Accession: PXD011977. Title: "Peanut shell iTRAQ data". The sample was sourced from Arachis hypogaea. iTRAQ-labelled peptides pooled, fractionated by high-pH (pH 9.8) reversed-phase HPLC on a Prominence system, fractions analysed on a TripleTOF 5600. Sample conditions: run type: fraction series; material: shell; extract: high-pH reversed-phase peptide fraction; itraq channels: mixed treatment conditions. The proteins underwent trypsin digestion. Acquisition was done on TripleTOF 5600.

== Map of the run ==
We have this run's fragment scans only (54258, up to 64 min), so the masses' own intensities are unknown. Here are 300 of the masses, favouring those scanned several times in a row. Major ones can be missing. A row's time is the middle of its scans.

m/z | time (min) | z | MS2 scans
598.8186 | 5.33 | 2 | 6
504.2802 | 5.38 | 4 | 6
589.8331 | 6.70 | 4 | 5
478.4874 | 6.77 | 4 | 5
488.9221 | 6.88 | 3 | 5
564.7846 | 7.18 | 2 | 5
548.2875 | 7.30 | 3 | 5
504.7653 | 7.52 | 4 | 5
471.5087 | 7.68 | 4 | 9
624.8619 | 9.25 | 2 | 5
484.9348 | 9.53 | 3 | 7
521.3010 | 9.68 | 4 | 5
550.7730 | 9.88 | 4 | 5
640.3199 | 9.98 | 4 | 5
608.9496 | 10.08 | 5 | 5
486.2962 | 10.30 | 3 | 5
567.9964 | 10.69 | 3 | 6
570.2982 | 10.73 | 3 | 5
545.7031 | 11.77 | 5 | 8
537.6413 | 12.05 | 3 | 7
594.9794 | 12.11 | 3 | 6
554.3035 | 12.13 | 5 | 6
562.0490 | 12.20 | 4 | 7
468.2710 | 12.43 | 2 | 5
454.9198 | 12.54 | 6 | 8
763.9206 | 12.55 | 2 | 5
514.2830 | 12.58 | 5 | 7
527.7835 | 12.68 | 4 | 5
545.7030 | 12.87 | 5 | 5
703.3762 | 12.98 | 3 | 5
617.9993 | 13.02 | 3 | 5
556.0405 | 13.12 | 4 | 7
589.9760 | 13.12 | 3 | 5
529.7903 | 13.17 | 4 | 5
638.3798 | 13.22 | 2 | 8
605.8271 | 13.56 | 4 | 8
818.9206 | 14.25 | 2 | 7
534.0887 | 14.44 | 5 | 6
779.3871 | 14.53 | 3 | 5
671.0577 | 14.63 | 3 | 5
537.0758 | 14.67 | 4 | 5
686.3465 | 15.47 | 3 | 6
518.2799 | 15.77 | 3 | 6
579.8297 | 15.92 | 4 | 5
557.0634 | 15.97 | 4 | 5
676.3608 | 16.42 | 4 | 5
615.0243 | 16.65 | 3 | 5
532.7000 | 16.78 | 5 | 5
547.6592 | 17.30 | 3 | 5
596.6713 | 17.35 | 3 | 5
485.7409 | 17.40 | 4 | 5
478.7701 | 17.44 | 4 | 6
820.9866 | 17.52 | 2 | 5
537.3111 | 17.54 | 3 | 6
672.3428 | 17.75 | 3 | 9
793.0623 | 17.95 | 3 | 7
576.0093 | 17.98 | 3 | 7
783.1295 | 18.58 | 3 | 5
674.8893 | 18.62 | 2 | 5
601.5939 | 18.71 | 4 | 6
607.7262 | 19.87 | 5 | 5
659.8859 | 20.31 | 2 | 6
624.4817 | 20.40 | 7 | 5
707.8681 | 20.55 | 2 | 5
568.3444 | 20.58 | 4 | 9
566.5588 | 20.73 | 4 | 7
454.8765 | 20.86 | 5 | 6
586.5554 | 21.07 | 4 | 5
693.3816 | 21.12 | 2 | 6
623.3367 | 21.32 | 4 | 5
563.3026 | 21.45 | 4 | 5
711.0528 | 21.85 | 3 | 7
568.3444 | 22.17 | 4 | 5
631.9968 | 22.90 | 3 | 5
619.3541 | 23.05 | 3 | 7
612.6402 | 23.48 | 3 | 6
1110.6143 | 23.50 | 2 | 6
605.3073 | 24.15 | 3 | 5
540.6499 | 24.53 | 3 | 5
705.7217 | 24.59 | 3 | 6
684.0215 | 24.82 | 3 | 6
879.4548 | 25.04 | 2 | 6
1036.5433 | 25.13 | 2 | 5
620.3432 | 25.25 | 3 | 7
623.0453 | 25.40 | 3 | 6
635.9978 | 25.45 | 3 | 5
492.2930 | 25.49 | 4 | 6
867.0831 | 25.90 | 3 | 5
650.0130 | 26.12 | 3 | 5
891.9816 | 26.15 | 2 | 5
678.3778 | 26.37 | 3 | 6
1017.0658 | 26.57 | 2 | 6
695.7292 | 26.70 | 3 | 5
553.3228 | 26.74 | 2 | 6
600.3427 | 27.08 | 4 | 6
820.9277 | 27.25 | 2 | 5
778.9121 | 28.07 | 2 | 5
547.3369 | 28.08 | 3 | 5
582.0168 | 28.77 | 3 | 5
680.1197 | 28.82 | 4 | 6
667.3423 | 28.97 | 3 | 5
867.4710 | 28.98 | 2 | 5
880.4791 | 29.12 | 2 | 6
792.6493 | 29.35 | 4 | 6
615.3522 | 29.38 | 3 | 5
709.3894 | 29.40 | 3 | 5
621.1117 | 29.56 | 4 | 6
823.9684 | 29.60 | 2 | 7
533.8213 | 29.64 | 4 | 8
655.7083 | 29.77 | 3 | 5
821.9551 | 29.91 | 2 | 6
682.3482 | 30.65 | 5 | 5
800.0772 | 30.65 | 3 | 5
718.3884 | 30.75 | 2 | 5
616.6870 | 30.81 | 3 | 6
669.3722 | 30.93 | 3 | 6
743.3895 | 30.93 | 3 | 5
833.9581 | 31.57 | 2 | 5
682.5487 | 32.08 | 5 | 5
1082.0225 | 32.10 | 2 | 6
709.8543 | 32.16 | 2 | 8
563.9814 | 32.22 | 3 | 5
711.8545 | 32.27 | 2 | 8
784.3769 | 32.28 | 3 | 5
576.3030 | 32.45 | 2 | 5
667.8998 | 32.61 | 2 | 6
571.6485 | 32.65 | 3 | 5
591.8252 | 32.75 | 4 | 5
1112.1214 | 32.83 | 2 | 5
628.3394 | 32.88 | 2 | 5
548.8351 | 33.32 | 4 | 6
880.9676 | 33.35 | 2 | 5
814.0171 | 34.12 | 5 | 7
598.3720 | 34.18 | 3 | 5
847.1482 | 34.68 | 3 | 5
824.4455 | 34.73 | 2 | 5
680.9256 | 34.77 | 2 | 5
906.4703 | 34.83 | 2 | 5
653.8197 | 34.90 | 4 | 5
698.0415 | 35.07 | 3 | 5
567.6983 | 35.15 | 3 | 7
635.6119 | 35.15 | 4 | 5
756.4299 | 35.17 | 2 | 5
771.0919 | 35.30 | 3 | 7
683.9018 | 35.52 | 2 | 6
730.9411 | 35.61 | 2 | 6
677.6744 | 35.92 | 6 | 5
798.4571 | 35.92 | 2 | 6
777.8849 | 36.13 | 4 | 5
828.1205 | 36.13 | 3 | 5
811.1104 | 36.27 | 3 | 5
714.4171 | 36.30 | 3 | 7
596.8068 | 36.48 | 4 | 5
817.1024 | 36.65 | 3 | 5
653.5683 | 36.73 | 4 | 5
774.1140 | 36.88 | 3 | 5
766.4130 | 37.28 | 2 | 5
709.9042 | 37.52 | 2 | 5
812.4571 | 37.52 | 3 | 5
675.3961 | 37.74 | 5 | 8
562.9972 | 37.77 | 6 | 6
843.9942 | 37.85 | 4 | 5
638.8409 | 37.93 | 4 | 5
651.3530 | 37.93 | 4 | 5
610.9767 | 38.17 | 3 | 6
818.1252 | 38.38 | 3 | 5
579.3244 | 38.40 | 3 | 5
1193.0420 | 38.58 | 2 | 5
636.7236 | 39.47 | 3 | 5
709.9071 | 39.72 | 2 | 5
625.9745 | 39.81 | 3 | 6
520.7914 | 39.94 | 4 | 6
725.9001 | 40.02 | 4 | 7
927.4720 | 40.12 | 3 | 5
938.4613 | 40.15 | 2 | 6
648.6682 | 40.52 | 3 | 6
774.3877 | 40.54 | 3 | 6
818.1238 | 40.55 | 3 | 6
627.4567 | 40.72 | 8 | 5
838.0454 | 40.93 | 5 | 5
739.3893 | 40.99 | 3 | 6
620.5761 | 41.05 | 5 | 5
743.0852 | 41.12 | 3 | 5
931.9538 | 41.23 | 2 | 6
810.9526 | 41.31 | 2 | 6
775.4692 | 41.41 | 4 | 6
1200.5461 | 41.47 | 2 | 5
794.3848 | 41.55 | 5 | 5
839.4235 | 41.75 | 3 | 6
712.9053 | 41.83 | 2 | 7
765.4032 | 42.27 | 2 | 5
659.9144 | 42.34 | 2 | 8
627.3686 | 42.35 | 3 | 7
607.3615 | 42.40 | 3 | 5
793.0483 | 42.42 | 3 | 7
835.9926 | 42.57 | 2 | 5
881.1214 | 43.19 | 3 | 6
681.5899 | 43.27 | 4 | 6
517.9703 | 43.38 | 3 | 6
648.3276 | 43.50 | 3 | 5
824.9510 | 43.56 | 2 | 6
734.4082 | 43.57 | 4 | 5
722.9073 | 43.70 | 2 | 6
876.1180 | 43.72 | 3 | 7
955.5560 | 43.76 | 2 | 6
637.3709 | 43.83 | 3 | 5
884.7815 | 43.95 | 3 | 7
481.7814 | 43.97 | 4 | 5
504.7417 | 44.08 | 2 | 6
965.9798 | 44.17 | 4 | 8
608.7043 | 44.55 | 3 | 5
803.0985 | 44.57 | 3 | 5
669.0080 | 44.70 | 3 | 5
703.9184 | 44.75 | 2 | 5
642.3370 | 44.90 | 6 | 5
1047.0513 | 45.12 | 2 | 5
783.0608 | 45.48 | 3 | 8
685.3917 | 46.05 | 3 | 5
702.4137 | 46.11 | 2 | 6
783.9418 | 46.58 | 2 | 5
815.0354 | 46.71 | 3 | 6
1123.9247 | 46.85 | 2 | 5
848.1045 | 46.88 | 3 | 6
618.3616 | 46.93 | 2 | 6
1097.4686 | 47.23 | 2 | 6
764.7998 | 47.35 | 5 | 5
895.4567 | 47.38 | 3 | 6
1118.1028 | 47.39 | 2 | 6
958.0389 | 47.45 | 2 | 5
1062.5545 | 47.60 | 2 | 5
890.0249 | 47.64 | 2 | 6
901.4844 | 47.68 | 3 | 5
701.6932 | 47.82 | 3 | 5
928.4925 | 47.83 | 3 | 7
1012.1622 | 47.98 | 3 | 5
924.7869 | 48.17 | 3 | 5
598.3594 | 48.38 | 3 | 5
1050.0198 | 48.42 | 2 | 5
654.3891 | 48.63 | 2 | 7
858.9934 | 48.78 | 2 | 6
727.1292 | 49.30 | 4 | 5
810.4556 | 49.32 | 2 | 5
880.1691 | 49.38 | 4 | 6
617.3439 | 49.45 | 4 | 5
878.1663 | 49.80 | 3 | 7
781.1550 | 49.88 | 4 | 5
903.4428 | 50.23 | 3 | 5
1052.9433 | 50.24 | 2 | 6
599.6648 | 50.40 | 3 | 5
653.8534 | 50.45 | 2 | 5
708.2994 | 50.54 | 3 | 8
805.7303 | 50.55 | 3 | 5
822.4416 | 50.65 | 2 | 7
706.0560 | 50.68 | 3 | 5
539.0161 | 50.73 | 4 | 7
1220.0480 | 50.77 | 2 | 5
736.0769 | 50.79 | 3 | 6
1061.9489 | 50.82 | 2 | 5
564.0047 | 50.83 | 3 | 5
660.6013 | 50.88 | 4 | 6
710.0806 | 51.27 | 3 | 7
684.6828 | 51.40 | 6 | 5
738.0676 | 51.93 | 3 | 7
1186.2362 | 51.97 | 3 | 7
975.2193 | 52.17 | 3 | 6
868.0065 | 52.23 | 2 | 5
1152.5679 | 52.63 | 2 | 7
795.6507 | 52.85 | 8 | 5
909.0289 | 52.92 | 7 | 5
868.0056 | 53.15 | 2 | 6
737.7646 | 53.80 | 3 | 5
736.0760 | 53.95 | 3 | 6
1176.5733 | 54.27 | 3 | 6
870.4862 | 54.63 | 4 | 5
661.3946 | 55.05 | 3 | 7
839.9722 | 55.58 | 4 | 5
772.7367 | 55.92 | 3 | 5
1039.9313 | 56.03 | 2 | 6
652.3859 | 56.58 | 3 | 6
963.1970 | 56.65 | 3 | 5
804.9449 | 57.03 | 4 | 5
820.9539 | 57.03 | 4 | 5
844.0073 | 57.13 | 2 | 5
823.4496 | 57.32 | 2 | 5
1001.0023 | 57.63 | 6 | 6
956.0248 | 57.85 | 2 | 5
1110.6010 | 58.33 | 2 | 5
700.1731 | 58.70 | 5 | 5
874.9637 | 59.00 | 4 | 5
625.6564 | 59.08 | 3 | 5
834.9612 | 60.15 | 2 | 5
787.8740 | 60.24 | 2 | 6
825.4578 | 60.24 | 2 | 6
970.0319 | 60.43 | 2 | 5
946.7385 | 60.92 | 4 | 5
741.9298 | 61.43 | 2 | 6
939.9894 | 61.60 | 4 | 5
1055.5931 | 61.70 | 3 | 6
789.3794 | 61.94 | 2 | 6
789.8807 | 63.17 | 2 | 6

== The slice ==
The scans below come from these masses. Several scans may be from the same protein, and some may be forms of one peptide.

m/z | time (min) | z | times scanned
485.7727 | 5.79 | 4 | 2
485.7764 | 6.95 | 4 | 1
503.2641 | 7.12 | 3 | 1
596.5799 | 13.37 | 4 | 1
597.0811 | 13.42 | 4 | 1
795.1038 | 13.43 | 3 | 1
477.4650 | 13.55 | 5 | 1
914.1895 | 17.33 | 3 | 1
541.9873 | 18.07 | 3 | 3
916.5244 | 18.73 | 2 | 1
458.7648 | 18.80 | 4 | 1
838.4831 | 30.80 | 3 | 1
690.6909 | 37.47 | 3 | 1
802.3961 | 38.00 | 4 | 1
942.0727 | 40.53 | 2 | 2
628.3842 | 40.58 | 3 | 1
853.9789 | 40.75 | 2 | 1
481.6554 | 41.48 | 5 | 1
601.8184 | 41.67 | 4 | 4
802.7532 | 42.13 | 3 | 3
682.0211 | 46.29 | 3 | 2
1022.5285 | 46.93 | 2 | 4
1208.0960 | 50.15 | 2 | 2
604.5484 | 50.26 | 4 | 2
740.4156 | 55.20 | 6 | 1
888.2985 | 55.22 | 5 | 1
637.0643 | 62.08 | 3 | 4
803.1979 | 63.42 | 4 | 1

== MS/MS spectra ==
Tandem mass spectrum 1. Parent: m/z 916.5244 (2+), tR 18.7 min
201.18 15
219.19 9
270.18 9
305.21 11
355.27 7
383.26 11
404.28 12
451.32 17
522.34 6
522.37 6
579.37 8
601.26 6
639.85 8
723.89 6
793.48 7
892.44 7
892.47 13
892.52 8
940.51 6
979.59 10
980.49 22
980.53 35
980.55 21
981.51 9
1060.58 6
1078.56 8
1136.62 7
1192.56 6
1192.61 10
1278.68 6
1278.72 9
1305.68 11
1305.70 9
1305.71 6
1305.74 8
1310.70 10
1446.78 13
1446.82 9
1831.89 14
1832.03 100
Peak assignments:
* 305.21 = whole tag
* 451.32 = y1
* 940.51 = b6
* 1310.70 = b10
Top hit: [iTRAQ8plex]-LGQAEHALADAK[iTRAQ8plex] (90%)

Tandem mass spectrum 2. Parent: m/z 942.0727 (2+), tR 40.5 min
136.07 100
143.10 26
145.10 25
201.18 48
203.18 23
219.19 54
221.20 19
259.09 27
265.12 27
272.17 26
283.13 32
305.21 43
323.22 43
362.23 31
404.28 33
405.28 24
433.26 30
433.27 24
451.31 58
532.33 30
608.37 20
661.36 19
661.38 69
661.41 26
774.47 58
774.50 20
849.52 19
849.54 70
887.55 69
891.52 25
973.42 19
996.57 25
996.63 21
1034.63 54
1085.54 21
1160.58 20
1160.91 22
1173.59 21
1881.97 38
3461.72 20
Peak assignments:
* 362.23 = b1
* 405.28 = a2
* 433.27 = b2
* 451.31 = y1
* 661.38 = b4
* 774.47 = b5
* 849.54 = y5
* 887.55 = b6
* 1034.63 = b7
Top hit: [iTRAQ8plex]-GAVEILFPLTSK[iTRAQ8plex] (99%)

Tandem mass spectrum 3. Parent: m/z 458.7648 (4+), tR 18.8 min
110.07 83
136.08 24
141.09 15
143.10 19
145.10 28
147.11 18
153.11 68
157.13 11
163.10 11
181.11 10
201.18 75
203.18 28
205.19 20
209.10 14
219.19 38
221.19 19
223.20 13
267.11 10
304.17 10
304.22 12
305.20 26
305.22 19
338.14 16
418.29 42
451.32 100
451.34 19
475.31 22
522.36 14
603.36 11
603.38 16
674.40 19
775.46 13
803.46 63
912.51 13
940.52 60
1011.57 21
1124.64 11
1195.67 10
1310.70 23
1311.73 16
Same neutral mass as scan 1, in a different charge state and at about the same time. Recurring here: that scan's b6, b10 and y1.
Peak assignments:
* 110.07 = imm H
* 181.11 = internal HA-CO
* 209.10 = internal HA
* 267.11 = internal EH
* 338.14 = internal AEH
* 418.29 = b1
* 451.32 = y1
* 475.31 = b2
* 522.36 = y2
* 603.38 = b3
* 775.46 = a5
* 803.46 = b5
* 940.52 = b6
* 1011.57 = y7-H2O
* 1124.64 = b8
* 1195.67 = b9
* 1310.70 = b10
Top hit: [iTRAQ8plex]-LGQAEHALADAK[iTRAQ8plex] (99%)

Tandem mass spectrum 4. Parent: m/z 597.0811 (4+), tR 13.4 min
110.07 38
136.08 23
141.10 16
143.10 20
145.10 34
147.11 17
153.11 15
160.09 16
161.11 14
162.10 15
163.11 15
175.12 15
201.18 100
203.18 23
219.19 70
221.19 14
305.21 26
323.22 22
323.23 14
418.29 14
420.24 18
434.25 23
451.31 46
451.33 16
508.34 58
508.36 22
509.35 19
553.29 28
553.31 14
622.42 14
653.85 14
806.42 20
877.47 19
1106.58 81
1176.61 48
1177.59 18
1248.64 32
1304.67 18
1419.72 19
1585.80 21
Peak assignments:
* 305.21 = whole tag
* 434.25 = b1
* 451.31 = y1
* 508.34 = y2
* 553.29 = b7^2
* 806.42 = b4
* 877.47 = b5
* 1176.61 = b8
* 1304.67 = b10
Top hit: [iTRAQ8plex]-ERTDALDAAGNTTAAIGK[iTRAQ8plex] selected as M+2 (80%); [iTRAQ8plex]-ERTDALDAAGN[Deamidated]TTAAIGK[iTRAQ8plex] selected as M+1 (10%)
A deamidated peptide is hard to tell from a heavier isotope of the unmodified one.

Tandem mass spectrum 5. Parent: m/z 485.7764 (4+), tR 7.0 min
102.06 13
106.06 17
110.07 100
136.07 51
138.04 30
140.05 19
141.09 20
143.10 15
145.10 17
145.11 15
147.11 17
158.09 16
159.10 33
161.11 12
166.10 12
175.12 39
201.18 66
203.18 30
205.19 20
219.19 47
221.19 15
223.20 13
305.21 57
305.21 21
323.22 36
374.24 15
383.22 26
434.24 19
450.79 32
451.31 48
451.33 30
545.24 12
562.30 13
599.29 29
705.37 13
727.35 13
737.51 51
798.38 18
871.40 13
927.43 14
Peak assignments:
* 102.06 = imm E
* 110.07 = imm H
* 136.07 = imm Y
* 175.12 = y1
* 383.22 = y3
* 450.79 = b2^2
* 599.29 = y5
* 727.35 = y7
* 737.51 = b1
* 798.38 = y8
* 927.43 = y9
Top hit: [iTRAQ8plex]-K[iTRAQ8plex]YIEAGASEHAR (99%)

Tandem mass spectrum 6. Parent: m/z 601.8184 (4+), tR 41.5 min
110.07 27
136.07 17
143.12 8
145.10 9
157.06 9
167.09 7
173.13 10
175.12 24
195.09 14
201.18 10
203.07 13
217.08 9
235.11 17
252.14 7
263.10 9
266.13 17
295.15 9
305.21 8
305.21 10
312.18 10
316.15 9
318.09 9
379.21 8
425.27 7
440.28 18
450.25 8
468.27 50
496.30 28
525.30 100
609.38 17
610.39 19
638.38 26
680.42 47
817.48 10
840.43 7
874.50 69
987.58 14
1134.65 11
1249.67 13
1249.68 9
Peak assignments:
* 110.07 = imm H
* 136.07 = imm Y
* 167.09 = internal GH-CO
* 175.12 = y1
* 195.09 = internal GH
* 203.07 = internal SD
* 217.08 = internal DT
* 235.11 = internal DF-CO
* 263.10 = internal DF
* 266.13 = internal GHA
* 295.15 = y2-NH3
* 305.21 = whole tag
* 312.18 = y2
* 316.15 = internal LSD
* 318.09 = internal SDD
* 379.21 = internal IGHA
* 425.27 = y3
* 440.28 = a1
* 450.25 = y12^3
* 468.27 = b1
* 496.30 = y4
* 525.30 = b2
* 609.38 = y5
* 610.39 = a3
* 638.38 = b3
* 680.42 = y6
* 817.48 = y7
* 840.43 = b5
* 874.50 = y8
* 987.58 = y9
* 1134.65 = y10
* 1249.68 = y11
Top hit: [iTRAQ8plex]-YGLSDDTVDFIGHAIALHR (99%)

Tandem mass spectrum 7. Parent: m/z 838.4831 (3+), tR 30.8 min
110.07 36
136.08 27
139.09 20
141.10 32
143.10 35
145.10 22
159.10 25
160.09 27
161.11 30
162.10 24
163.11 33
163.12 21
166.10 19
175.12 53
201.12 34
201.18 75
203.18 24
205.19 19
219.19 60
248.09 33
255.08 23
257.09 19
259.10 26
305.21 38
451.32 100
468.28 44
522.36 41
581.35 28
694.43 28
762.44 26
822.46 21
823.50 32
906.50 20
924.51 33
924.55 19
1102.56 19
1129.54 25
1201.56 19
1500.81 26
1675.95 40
Peak assignments:
* 110.07 = imm H
* 136.08 = imm Y
* 451.32 = y1
* 468.28 = b1
* 522.36 = y2
* 581.35 = b2
* 694.43 = b3
* 823.50 = b4
* 924.55 = b5
Top hit: [iTRAQ8plex]-YLLETPYALTGTHNLAK[iTRAQ8plex] (90%)

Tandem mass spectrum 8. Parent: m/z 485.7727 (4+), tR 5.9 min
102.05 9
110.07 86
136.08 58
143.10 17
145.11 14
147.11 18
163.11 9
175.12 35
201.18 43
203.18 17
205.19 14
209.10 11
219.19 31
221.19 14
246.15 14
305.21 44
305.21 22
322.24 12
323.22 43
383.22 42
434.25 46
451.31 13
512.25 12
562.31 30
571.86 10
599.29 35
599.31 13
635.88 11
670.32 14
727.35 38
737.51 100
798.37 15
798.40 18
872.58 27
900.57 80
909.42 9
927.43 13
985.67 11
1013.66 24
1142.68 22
The same precursor as scan 5. Shared peaks include scan 5's b1, y1, y3, y5, y7, y8 and y9.
Peak assignments:
* 110.07 = imm H
* 136.08 = imm Y
* 175.12 = y1
* 209.10 = internal HA
* 246.15 = y2
* 305.21 = whole tag
* 383.22 = y3
* 512.25 = y4
* 571.86 = b4^2
* 599.29 = y5
* 635.88 = b6^2
* 670.32 = y6
* 727.35 = y7
* 737.51 = b1
* 798.37 = y8
* 872.58 = a2
* 900.57 = b2
* 909.42 = y9-H2O
* 927.43 = y9
* 985.67 = a3
* 1013.66 = b3
* 1142.68 = b4
Top hit: [iTRAQ8plex]-K[iTRAQ8plex]YIEAGASEHAR (99%)

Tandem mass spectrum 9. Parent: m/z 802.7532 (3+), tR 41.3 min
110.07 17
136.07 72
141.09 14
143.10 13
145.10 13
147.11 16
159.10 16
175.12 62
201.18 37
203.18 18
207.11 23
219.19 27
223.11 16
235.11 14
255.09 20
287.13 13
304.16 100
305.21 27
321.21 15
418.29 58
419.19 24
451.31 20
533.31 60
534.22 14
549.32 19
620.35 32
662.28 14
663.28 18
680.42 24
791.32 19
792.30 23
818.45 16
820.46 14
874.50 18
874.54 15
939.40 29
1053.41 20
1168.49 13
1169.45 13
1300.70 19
Peak assignments:
* 110.07 = imm H
* 136.07 = imm Y
* 175.12 = y1
* 305.21 = whole tag
* 680.42 = y6
* 874.50 = y8
Top hit: [iTRAQ8plex]-YGLSDDTVDFIGHAIALHR selected as M+2 (50%); [iTRAQ8plex]-IDSPGGDALASDLMWREIR (5%)
The evidence is split between these peptides.

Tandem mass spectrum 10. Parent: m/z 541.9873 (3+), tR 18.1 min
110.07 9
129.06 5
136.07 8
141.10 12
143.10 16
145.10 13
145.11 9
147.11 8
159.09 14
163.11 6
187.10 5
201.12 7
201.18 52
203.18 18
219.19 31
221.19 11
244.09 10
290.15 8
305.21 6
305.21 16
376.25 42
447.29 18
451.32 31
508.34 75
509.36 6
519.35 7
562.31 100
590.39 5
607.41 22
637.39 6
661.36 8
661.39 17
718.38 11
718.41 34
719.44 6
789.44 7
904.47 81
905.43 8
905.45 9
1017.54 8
Peak assignments:
* 129.06 = internal GA
* 244.09 = internal GAD
* 305.21 = whole tag
* 376.25 = b1
* 447.29 = b2
* 451.32 = y1
* 508.34 = y2
* 562.31 = b3
* 590.39 = y3-NH3
* 607.41 = y3
* 661.39 = b4
* 718.41 = b5
* 789.44 = b6
* 904.47 = b7
* 1017.54 = b8
Top hit: [iTRAQ8plex]-AADVGADLVGK[iTRAQ8plex] (99%)

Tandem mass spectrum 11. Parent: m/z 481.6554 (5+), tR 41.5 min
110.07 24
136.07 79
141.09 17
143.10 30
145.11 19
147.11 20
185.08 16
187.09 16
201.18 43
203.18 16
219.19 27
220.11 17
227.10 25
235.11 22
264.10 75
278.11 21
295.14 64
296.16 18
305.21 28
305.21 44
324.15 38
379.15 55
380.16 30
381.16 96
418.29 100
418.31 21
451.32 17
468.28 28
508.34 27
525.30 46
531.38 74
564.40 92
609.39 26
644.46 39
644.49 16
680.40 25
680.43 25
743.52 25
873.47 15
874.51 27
Same neutral mass as scan 6, at another charge and at about the same time. Shared peaks include scan 6's b1, b2, y5, y6 and y8.
Peak assignments:
* 110.07 = imm H
* 136.07 = imm Y
* 468.28 = b1
* 525.30 = b2
* 609.39 = y5
* 680.43 = y6
* 874.51 = y8
Top hit: [iTRAQ8plex]-YGLSDDTVDFIGHAIALHR (90%)

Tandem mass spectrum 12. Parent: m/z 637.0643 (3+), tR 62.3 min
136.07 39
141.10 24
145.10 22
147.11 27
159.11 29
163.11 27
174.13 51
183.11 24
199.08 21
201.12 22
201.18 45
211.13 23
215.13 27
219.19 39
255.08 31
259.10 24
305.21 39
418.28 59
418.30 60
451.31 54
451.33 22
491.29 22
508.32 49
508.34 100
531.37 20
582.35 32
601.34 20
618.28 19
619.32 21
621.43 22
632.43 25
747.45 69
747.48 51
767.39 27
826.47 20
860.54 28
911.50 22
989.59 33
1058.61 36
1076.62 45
Peak assignments:
* 305.21 = whole tag
* 418.30 = b1
* 451.31 = y1
* 508.34 = y2
* 621.43 = y3
* 632.43 = b3
* 747.45 = b4
* 860.54 = b5
* 989.59 = b6
* 1058.61 = b7-H2O
* 1076.62 = b7
Top hit: [iTRAQ8plex]-ILTDIESVLLGK[iTRAQ8plex] (99%)

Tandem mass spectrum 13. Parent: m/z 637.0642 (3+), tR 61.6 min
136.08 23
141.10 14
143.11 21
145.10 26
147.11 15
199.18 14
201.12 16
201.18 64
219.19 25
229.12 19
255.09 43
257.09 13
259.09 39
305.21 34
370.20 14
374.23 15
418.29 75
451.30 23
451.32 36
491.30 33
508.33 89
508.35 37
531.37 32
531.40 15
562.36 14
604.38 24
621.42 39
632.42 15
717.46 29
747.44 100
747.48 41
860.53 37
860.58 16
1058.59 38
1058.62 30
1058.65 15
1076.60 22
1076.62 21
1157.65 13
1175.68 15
Same precursor as scan 12. The peaks in common include that scan's b1, b3, b4, b5, b7, y1, y2 and y3.
Peak assignments:
* 305.21 = whole tag
* 418.29 = b1
* 451.32 = y1
* 508.33 = y2
* 531.37 = b2
* 621.42 = y3
* 632.42 = b3
* 747.44 = b4
* 860.53 = b5
* 1058.59 = b7-H2O
* 1076.62 = b7
* 1157.65 = b8-H2O
* 1175.68 = b8
Top hit: [iTRAQ8plex]-ILTDIESVLLGK[iTRAQ8plex] (99%)

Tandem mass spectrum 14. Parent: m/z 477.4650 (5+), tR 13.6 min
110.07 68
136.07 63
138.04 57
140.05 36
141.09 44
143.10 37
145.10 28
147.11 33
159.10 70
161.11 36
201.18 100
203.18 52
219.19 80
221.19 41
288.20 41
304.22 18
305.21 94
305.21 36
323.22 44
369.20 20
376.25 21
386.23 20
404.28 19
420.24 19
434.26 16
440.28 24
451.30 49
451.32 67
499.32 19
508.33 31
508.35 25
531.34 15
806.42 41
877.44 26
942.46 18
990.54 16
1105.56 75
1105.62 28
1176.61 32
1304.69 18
Peak assignments:
* 305.21 = whole tag
* 434.26 = b1
* 451.32 = y1
* 508.33 = y2
* 806.42 = b4
* 990.54 = b6
* 1105.56 = b7
* 1176.61 = b8
* 1304.69 = b10
Top hit: [iTRAQ8plex]-ERTDALDAAGNTTAAIGK[iTRAQ8plex] (90%)

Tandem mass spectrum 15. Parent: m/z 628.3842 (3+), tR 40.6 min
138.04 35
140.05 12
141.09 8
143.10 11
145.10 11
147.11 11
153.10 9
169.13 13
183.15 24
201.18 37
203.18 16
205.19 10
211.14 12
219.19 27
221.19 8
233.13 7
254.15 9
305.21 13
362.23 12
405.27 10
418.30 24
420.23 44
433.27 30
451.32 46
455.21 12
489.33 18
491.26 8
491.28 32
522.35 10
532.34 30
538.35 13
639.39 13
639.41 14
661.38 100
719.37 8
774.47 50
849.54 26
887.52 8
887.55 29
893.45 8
Same neutral mass as scan 2, at another charge and at about the same time. Recurring here: that scan's b1, b2, b4, b5, b6, y1 and y5.
Peak assignments:
* 183.15 = internal PL-CO
* 211.14 = internal PL
* 362.23 = b1
* 405.27 = a2
* 433.27 = b2
* 451.32 = y1
* 532.34 = b3
* 538.35 = y2
* 639.39 = y3
* 661.38 = b4
* 774.47 = b5
* 849.54 = y5
* 887.55 = b6
Top hit: [iTRAQ8plex]-GAVEILFPLTSK[iTRAQ8plex] (99%)

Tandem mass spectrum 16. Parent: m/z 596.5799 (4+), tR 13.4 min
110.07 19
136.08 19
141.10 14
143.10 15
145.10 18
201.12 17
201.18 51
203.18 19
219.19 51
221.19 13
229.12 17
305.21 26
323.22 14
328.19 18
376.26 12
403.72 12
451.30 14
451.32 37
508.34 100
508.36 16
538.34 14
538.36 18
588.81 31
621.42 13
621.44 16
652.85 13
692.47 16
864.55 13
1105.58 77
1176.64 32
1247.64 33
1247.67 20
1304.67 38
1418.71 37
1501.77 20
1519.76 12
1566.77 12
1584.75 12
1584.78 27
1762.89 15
The same neutral mass as scan 14, at another charge and at about the same time. Shared peaks include scan 14's b7, b8, b10, y1 and y2.
Peak assignments:
* 201.12 = internal LD-CO
* 229.12 = internal LD
* 305.21 = whole tag
* 403.72 = b4^2
* 451.32 = y1
* 508.34 = y2
* 588.81 = b8^2
* 621.42 = y3
* 692.47 = y4
* 864.55 = y6
* 1105.58 = b7
* 1176.64 = b8
* 1247.64 = b9
* 1304.67 = b10
* 1418.71 = b11
* 1501.77 = b12-H2O
* 1519.76 = b12
* 1762.89 = b15
Top hit: [iTRAQ8plex]-ERTDALDAAGNTTAAIGK[iTRAQ8plex] (99%)

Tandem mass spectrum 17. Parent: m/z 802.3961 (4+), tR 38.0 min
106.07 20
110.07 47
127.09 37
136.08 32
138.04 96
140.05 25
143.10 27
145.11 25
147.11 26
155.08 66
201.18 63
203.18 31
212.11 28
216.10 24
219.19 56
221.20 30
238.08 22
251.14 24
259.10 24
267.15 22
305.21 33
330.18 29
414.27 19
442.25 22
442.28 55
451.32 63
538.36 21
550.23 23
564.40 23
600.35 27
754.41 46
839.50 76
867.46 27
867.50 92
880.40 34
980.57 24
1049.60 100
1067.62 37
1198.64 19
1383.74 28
Peak assignments: no ion series assigned
Top hit: no reliable match

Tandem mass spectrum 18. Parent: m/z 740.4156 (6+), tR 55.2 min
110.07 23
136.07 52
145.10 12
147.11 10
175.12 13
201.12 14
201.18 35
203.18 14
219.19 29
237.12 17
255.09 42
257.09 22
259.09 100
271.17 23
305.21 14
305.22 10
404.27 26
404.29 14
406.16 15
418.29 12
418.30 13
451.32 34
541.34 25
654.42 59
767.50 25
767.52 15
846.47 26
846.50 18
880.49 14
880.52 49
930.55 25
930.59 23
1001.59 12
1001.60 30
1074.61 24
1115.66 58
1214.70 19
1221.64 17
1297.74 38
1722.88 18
Peak assignments:
* 110.07 = imm H
* 136.07 = imm Y
* 201.12 = internal VT
* 271.17 = b2^2
* 404.27 = b1
* 451.32 = y1
* 541.34 = b2
* 654.42 = b3
* 767.50 = b4
* 880.52 = y5
* 930.59 = b5
* 1001.60 = b6
* 1115.66 = b7
* 1214.70 = b8
* 1297.74 = b9-H2O
* 1722.88 = b12
Top hit: [iTRAQ8plex]-VHLIYANVTYEDILLK[iTRAQ8plex]DELDGLVANHPGQFK[iTRAQ8plex] (90%)

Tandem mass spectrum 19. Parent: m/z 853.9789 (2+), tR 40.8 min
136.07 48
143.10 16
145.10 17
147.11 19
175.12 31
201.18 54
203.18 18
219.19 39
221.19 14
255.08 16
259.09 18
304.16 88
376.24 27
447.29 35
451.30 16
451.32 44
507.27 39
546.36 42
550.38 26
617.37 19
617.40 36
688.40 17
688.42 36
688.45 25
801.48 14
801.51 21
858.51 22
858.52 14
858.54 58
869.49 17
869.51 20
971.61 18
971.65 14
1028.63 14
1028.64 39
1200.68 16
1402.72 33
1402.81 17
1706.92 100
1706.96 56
Peak assignments:
* 175.12 = y1
* 304.16 = y2
* 507.27 = b2
* 1200.68 = y10
Top hit: [iTRAQ8plex]-SDITLIELVDER (90%)

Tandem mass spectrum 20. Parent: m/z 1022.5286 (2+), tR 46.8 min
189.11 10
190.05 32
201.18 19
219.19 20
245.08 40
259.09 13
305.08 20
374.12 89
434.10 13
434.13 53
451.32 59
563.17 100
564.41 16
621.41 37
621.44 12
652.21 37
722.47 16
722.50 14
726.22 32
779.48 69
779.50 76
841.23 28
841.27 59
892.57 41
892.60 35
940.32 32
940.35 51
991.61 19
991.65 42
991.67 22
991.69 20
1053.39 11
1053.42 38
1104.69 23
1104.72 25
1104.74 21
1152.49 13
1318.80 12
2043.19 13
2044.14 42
Peak assignments:
* 190.05 = b1
* 245.08 = internal DE
* 259.09 = internal EE
* 305.08 = b2
* 374.12 = internal DEE
* 434.13 = b3
* 451.32 = y1
* 563.17 = b4
* 564.41 = y2
* 621.41 = y3
* 722.47 = y4
* 726.22 = b5
* 779.50 = y5
* 841.27 = b6
* 892.57 = y6
* 940.32 = b7
* 991.65 = y7
* 1053.42 = b8
* 1104.72 = y8
* 1152.49 = b9
* 1318.80 = y10
Top hit: [Acetyl]-M[Oxidation]DEEYDVIVLGTGLK[iTRAQ8plex] (99%)

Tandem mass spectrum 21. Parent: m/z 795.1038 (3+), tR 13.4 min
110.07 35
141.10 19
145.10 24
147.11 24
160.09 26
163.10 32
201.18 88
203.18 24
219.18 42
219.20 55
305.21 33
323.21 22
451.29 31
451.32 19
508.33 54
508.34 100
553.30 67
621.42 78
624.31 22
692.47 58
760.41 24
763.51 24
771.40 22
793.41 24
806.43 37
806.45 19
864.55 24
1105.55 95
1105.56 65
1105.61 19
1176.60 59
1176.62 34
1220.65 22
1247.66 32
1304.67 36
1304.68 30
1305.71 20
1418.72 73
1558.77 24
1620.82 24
The same neutral mass as scan 16, at another charge and at about the same time. The peaks in common include that scan's b9, b10, b11, y1, y2, y3, y4 and y6.
Peak assignments:
* 451.32 = y1
* 508.34 = y2
* 553.30 = b7^2
* 621.42 = y3
* 692.47 = y4
* 763.51 = y5
* 806.43 = b4
* 864.55 = y6
* 1105.56 = b7
* 1176.62 = b8
* 1247.66 = b9
* 1304.67 = b10
* 1418.72 = b11
* 1620.82 = b13
Top hit: [iTRAQ8plex]-ERTDALDAAGNTTAAIGK[iTRAQ8plex] (99%)

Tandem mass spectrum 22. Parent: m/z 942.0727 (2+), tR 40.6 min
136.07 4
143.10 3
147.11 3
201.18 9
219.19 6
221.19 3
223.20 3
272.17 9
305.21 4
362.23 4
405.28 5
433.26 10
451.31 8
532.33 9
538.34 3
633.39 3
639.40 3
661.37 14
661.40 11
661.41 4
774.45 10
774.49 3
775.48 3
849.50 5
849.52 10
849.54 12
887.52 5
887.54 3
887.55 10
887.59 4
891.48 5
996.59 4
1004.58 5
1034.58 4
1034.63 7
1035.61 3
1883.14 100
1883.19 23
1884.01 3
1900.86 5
The same precursor as scan 2 and at about the same time. The peaks in common include scan 2's b1, b2, b4, b5, b6, b7, y1 and y5.
Peak assignments:
* 305.21 = whole tag
* 362.23 = b1
* 405.28 = a2
* 433.26 = b2
* 451.31 = y1
* 532.33 = b3
* 538.34 = y2
* 639.40 = y3
* 661.37 = b4
* 774.45 = b5
* 849.54 = y5
* 887.55 = b6
* 996.59 = y6
* 1034.63 = b7
* 1883.14 = precursor
Top hit: [iTRAQ8plex]-GAVEILFPLTSK[iTRAQ8plex] (99%)

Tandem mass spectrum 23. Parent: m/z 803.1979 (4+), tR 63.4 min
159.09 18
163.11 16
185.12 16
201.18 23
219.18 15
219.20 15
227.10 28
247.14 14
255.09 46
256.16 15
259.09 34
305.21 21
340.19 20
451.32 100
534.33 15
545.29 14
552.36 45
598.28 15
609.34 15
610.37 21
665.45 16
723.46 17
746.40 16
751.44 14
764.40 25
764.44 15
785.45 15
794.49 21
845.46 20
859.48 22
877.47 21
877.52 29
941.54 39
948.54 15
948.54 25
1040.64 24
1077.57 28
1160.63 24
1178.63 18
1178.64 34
Peak assignments:
* 227.10 = internal PE
* 340.19 = internal PEI
* 451.32 = y1
* 552.36 = y2
* 665.45 = y3
* 746.40 = b5-H2O
* 764.40 = b5
* 794.49 = y4
* 859.48 = b6-H2O
* 941.54 = y5
* 948.54 = b7
* 1040.64 = y6
* 1077.57 = b8
* 1160.63 = b9-H2O
* 1178.63 = b9
Top hit: [iTRAQ8plex]-SIGDSIAETIGVVANPEIVVFELTK[iTRAQ8plex] (90%)

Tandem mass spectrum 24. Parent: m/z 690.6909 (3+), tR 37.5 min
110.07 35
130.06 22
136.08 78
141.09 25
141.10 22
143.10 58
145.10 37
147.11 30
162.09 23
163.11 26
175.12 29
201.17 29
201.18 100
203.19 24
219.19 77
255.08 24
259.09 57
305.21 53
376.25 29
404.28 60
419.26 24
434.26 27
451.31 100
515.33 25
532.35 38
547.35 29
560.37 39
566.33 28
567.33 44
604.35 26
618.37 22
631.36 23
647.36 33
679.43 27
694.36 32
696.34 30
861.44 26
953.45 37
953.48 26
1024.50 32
Peak assignments: no ion series assigned
Top hit: no reliable match

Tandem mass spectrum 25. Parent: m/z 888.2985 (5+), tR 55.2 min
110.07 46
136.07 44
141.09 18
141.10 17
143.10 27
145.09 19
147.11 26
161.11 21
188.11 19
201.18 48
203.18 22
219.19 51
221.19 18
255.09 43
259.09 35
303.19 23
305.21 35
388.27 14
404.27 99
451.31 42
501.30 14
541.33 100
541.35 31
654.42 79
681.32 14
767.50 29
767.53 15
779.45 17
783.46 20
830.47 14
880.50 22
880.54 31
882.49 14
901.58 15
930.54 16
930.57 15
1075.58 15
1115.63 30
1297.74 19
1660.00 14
The same neutral mass as scan 18, at another charge and at about the same time. The peaks in common include scan 18's b1, b2, b3, b4, b5 and y1.
Peak assignments:
* 110.07 = imm H
* 136.07 = imm Y
* 305.21 = whole tag
* 404.27 = b1
* 451.31 = y1
* 501.30 = b6^2
* 541.35 = b2
* 654.42 = b3
* 767.50 = b4
* 783.46 = y4
* 830.47 = y17^3
* 880.50 = y5
* 930.57 = b5
* 1115.63 = b7
* 1297.74 = b9-H2O
Top hit: [iTRAQ8plex]-VHLIYANVTYEDILLK[iTRAQ8plex]DELDGLVANHPGQFK[iTRAQ8plex] (90%)

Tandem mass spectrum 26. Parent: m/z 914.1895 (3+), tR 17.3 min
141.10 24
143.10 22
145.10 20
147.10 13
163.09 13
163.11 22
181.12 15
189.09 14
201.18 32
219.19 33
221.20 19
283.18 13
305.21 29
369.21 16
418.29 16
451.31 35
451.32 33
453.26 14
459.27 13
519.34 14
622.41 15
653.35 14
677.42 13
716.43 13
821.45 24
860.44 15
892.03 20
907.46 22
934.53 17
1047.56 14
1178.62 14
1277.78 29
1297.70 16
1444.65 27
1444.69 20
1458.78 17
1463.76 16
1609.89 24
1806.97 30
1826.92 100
Peak assignments:
* 305.21 = whole tag
* 418.29 = b1
* 451.32 = y1
* 459.27 = y6-NH3^2
* 519.34 = b2
* 677.42 = y3
* 716.43 = b8-H2O^2
* 821.45 = y5
* 934.53 = y6
* 1178.62 = y8
* 1277.78 = b6
* 1463.76 = y11
* 1806.97 = b11
Top hit: [iTRAQ8plex]-LTNK[iTRAQ8plex]PN[Deamidated]ATIEDIGSPEK[iTRAQ8plex] (60%); [iTRAQ8plex]-LTN[Deamidated]K[iTRAQ8plex]PNATIEDIGSPEK[iTRAQ8plex] (20%); [iTRAQ8plex]-LTNK[iTRAQ8plex]PNATIEDIGSPEK[iTRAQ8plex] selected as M+1 (15%)

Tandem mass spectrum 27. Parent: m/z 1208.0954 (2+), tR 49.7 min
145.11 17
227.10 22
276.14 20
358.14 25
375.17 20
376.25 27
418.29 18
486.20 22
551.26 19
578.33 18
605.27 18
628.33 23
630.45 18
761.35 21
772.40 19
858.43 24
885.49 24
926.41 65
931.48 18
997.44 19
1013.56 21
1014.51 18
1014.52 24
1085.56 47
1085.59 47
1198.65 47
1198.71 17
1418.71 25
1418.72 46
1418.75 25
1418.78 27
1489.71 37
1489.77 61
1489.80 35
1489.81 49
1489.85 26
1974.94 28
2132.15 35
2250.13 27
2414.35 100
Peak assignments:
* 358.14 = internal PEM
* 376.25 = b1
* 578.33 = b3
* 628.33 = b10^2
* 772.40 = b5
* 858.43 = b14^2
* 885.49 = b6
* 926.41 = y7
* 997.44 = y8
* 1014.52 = b7
* 1085.56 = b8
* 1198.65 = b9
* 1418.75 = b11
* 1489.77 = b12
* 1974.94 = b16
* 2250.13 = b18
Top hit: [iTRAQ8plex]-AMAGHLEALGYAPEMQFQF (99%)

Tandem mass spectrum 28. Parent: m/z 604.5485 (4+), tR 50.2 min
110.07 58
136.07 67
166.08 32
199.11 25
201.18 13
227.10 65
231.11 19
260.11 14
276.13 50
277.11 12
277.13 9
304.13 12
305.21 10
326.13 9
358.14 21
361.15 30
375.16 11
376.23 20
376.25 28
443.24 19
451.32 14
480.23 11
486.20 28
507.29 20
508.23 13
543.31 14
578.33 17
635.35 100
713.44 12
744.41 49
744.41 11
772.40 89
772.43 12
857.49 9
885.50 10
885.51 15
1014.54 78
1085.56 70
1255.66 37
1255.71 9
The same neutral mass as scan 27, in a different charge state. Shared peaks include scan 27's b1, b3, b5, b6, b7 and b8.
Peak assignments:
* 110.07 = imm H
* 136.07 = imm Y
* 166.08 = y1
* 199.11 = internal PE-CO
* 227.10 = internal PE
* 276.13 = y2-H2O
* 277.11 = y2-NH3
* 358.14 = internal PEM
* 376.25 = b1
* 443.24 = b6^2
* 486.20 = internal PEMQ
* 507.29 = b2
* 578.33 = b3
* 635.35 = b4
* 744.41 = a5
* 772.40 = b5
* 857.49 = a6
* 885.50 = b6
* 1014.54 = b7
* 1085.56 = b8
* 1255.66 = b10
Top hit: [iTRAQ8plex]-AMAGHLEALGYAPEMQFQF (99%)

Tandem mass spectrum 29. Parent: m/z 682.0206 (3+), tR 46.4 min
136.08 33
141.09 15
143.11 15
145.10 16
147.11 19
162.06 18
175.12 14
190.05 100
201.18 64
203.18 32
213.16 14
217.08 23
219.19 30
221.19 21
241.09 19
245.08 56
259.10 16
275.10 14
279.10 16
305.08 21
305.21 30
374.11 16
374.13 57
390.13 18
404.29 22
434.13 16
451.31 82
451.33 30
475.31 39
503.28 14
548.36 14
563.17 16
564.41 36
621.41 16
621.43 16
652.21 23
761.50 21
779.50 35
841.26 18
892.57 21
The same neutral mass as scan 20, at another charge and at about the same time. Recurring here: scan 20's b2, b3, b4, b6, y1, y2, y5 and y6.
Peak assignments:
* 136.08 = imm Y
* 162.06 = a1
* 190.05 = b1
* 305.08 = b2
* 434.13 = b3
* 451.31 = y1
* 563.17 = b4
* 564.41 = y2
* 621.43 = y3
* 779.50 = y5
* 841.26 = b6
* 892.57 = y6
Top hit: [Acetyl]-M[Oxidation]DEEYDVIVLGTGLK[iTRAQ8plex] (99%)

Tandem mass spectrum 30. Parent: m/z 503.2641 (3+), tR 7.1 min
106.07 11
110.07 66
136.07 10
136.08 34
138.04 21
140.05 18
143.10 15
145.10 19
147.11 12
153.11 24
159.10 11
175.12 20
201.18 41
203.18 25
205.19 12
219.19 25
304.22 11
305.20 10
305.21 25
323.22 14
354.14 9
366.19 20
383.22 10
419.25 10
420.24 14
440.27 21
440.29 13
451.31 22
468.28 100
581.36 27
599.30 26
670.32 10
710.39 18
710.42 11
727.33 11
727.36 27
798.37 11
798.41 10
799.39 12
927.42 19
Relative to scan 8, this peptide measures about 432.29 Da lighter. Recurring here: scan 8's y1, y5, y6, y7, y8 and y9. Shifted by that mass: scan 8's b2 to 468.28 (b1 here), b3 to 581.36 (b2 here), b4 to 710.39 (b3 here).
Peak assignments:
* 110.07 = imm H
* 136.08 = imm Y
* 175.12 = y1
* 305.21 = whole tag
* 366.19 = y3-NH3
* 440.29 = a1
* 468.28 = b1
* 581.36 = b2
* 599.30 = y5
* 670.32 = y6
* 710.39 = b3
* 727.36 = y7
* 798.37 = y8
* 927.42 = y9
Top hit: [iTRAQ8plex]-YIEAGASEHAR (99%)

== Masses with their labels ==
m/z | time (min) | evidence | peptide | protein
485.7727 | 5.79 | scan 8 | [iTRAQ8plex]-K[iTRAQ8plex]YIEAGASEHAR | H(+)-exporting diphosphatase (A0A445BQJ6)
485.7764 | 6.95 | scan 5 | [iTRAQ8plex]-K[iTRAQ8plex]YIEAGASEHAR | H(+)-exporting diphosphatase (A0A445BQJ6)
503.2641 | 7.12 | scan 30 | [iTRAQ8plex]-YIEAGASEHAR | H(+)-exporting diphosphatase (A0A445BQJ6)
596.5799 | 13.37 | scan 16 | [iTRAQ8plex]-ERTDALDAAGNTTAAIGK[iTRAQ8plex] | H(+)-exporting diphosphatase (A0A445BQJ6)
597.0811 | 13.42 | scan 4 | [iTRAQ8plex]-ERTDALDAAGNTTAAIGK[iTRAQ8plex] selected as M+2 (uncertain) | H(+)-exporting diphosphatase (A0A445BQJ6)
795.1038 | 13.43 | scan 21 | [iTRAQ8plex]-ERTDALDAAGNTTAAIGK[iTRAQ8plex] | H(+)-exporting diphosphatase (A0A445BQJ6)
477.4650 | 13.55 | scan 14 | [iTRAQ8plex]-ERTDALDAAGNTTAAIGK[iTRAQ8plex] | H(+)-exporting diphosphatase (A0A445BQJ6)
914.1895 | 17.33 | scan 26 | [iTRAQ8plex]-LTNK[iTRAQ8plex]PN[Deamidated]ATIEDIGSPEK[iTRAQ8plex] (modification uncertain) | PsbP C-terminal domain-containing protein (A0A445B2D4)
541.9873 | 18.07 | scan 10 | [iTRAQ8plex]-AADVGADLVGK[iTRAQ8plex] | H(+)-exporting diphosphatase (A0A445BQJ6)
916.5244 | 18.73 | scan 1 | [iTRAQ8plex]-LGQAEHALADAK[iTRAQ8plex] | Serine/threonine-protein kinase BSK1-like TPR repeats domain-containing protein (A0A445CNZ8)
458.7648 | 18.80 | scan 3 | [iTRAQ8plex]-LGQAEHALADAK[iTRAQ8plex] | Serine/threonine-protein kinase BSK1-like TPR repeats domain-containing protein (A0A445CNZ8)
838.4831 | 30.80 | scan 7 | [iTRAQ8plex]-YLLETPYALTGTHNLAK[iTRAQ8plex] | PsbP C-terminal domain-containing protein (A0A445B2D4)
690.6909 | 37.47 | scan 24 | unlabelled | -
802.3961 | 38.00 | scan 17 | unlabelled | -
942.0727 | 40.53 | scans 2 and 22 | [iTRAQ8plex]-GAVEILFPLTSK[iTRAQ8plex] | Serine/threonine-protein kinase BSK1-like TPR repeats domain-containing protein (A0A445CNZ8)
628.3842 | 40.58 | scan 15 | [iTRAQ8plex]-GAVEILFPLTSK[iTRAQ8plex] | Serine/threonine-protein kinase BSK1-like TPR repeats domain-containing protein (A0A445CNZ8)
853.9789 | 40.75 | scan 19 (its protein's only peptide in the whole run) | [iTRAQ8plex]-SDITLIELVDER | Alpha-taxilin (A0A444XSU0) (rests on one peptide)
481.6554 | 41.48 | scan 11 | [iTRAQ8plex]-YGLSDDTVDFIGHAIALHR | Guanosine nucleotide diphosphate dissociation inhibitor (A0A444ZU42)
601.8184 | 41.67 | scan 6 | [iTRAQ8plex]-YGLSDDTVDFIGHAIALHR | Guanosine nucleotide diphosphate dissociation inhibitor (A0A444ZU42)
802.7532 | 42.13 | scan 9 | [iTRAQ8plex]-YGLSDDTVDFIGHAIALHR selected as M+2 (uncertain) | Guanosine nucleotide diphosphate dissociation inhibitor (A0A444ZU42), if the peptide is right
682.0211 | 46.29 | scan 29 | [Acetyl]-M[Oxidation]DEEYDVIVLGTGLK[iTRAQ8plex] | Guanosine nucleotide diphosphate dissociation inhibitor (A0A444ZU42)
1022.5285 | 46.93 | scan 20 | [Acetyl]-M[Oxidation]DEEYDVIVLGTGLK[iTRAQ8plex] | Guanosine nucleotide diphosphate dissociation inhibitor (A0A444ZU42)
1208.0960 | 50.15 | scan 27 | [iTRAQ8plex]-AMAGHLEALGYAPEMQFQF | NADH-cytochrome b5 reductase (A0A445CS99)
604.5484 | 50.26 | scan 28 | [iTRAQ8plex]-AMAGHLEALGYAPEMQFQF | NADH-cytochrome b5 reductase (A0A445CS99)
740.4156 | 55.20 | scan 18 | [iTRAQ8plex]-VHLIYANVTYEDILLK[iTRAQ8plex]DELDGLVANHPGQFK[iTRAQ8plex] | NADH-cytochrome b5 reductase (A0A445CS99)
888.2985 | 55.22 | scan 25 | [iTRAQ8plex]-VHLIYANVTYEDILLK[iTRAQ8plex]DELDGLVANHPGQFK[iTRAQ8plex] | NADH-cytochrome b5 reductase (A0A445CS99)
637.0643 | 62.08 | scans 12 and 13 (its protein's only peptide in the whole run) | [iTRAQ8plex]-ILTDIESVLLGK[iTRAQ8plex] | E3 ubiquitin-protein ligase (A0A445DGL9) (rests on one peptide)
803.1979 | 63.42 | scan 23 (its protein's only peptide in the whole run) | [iTRAQ8plex]-SIGDSIAETIGVVANPEIVVFELTK[iTRAQ8plex] | protein-serine/threonine phosphatase (A0A444YZQ6) (rests on one peptide)

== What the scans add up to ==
- Scans 1, 2, 3, 15 and 22: 2 peptides of Serine/threonine-protein kinase BSK1-like TPR repeats domain-containing protein (Ahy_A06g027528, A0A445CNZ8). These scans cover residues 266-277 and 378-389 of its 458 residues.
- Scans 4, 5, 8, 10, 14, 16, 21 and 30: 4 peptides of H(+)-exporting diphosphatase (Ahy_A09g046664, A0A445BQJ6). These scans cover residues 257-267, 530-547 and 701-712 of its 772 residues.
- Scans 6, 11, 20 and 29: 2 peptides of Guanosine nucleotide diphosphate dissociation inhibitor (Ahy_B03g062363, A0A444ZU42). These scans cover residues 1-15 and 187-205 of its 457 residues. Scan 9 may belong here too.
- Scans 7 and 26: 2 peptides of PsbP C-terminal domain-containing protein (Ahy_A10g047382, A0A445B2D4). These scans cover residues 153-169 and 204-220 of its 256 residues.
- Scans 18, 25, 27 and 28: 2 peptides of NADH-cytochrome b5 reductase (Ahy_A06g028971, A0A445CS99). These scans cover residues 180-210 and 258-276 of its 276 residues.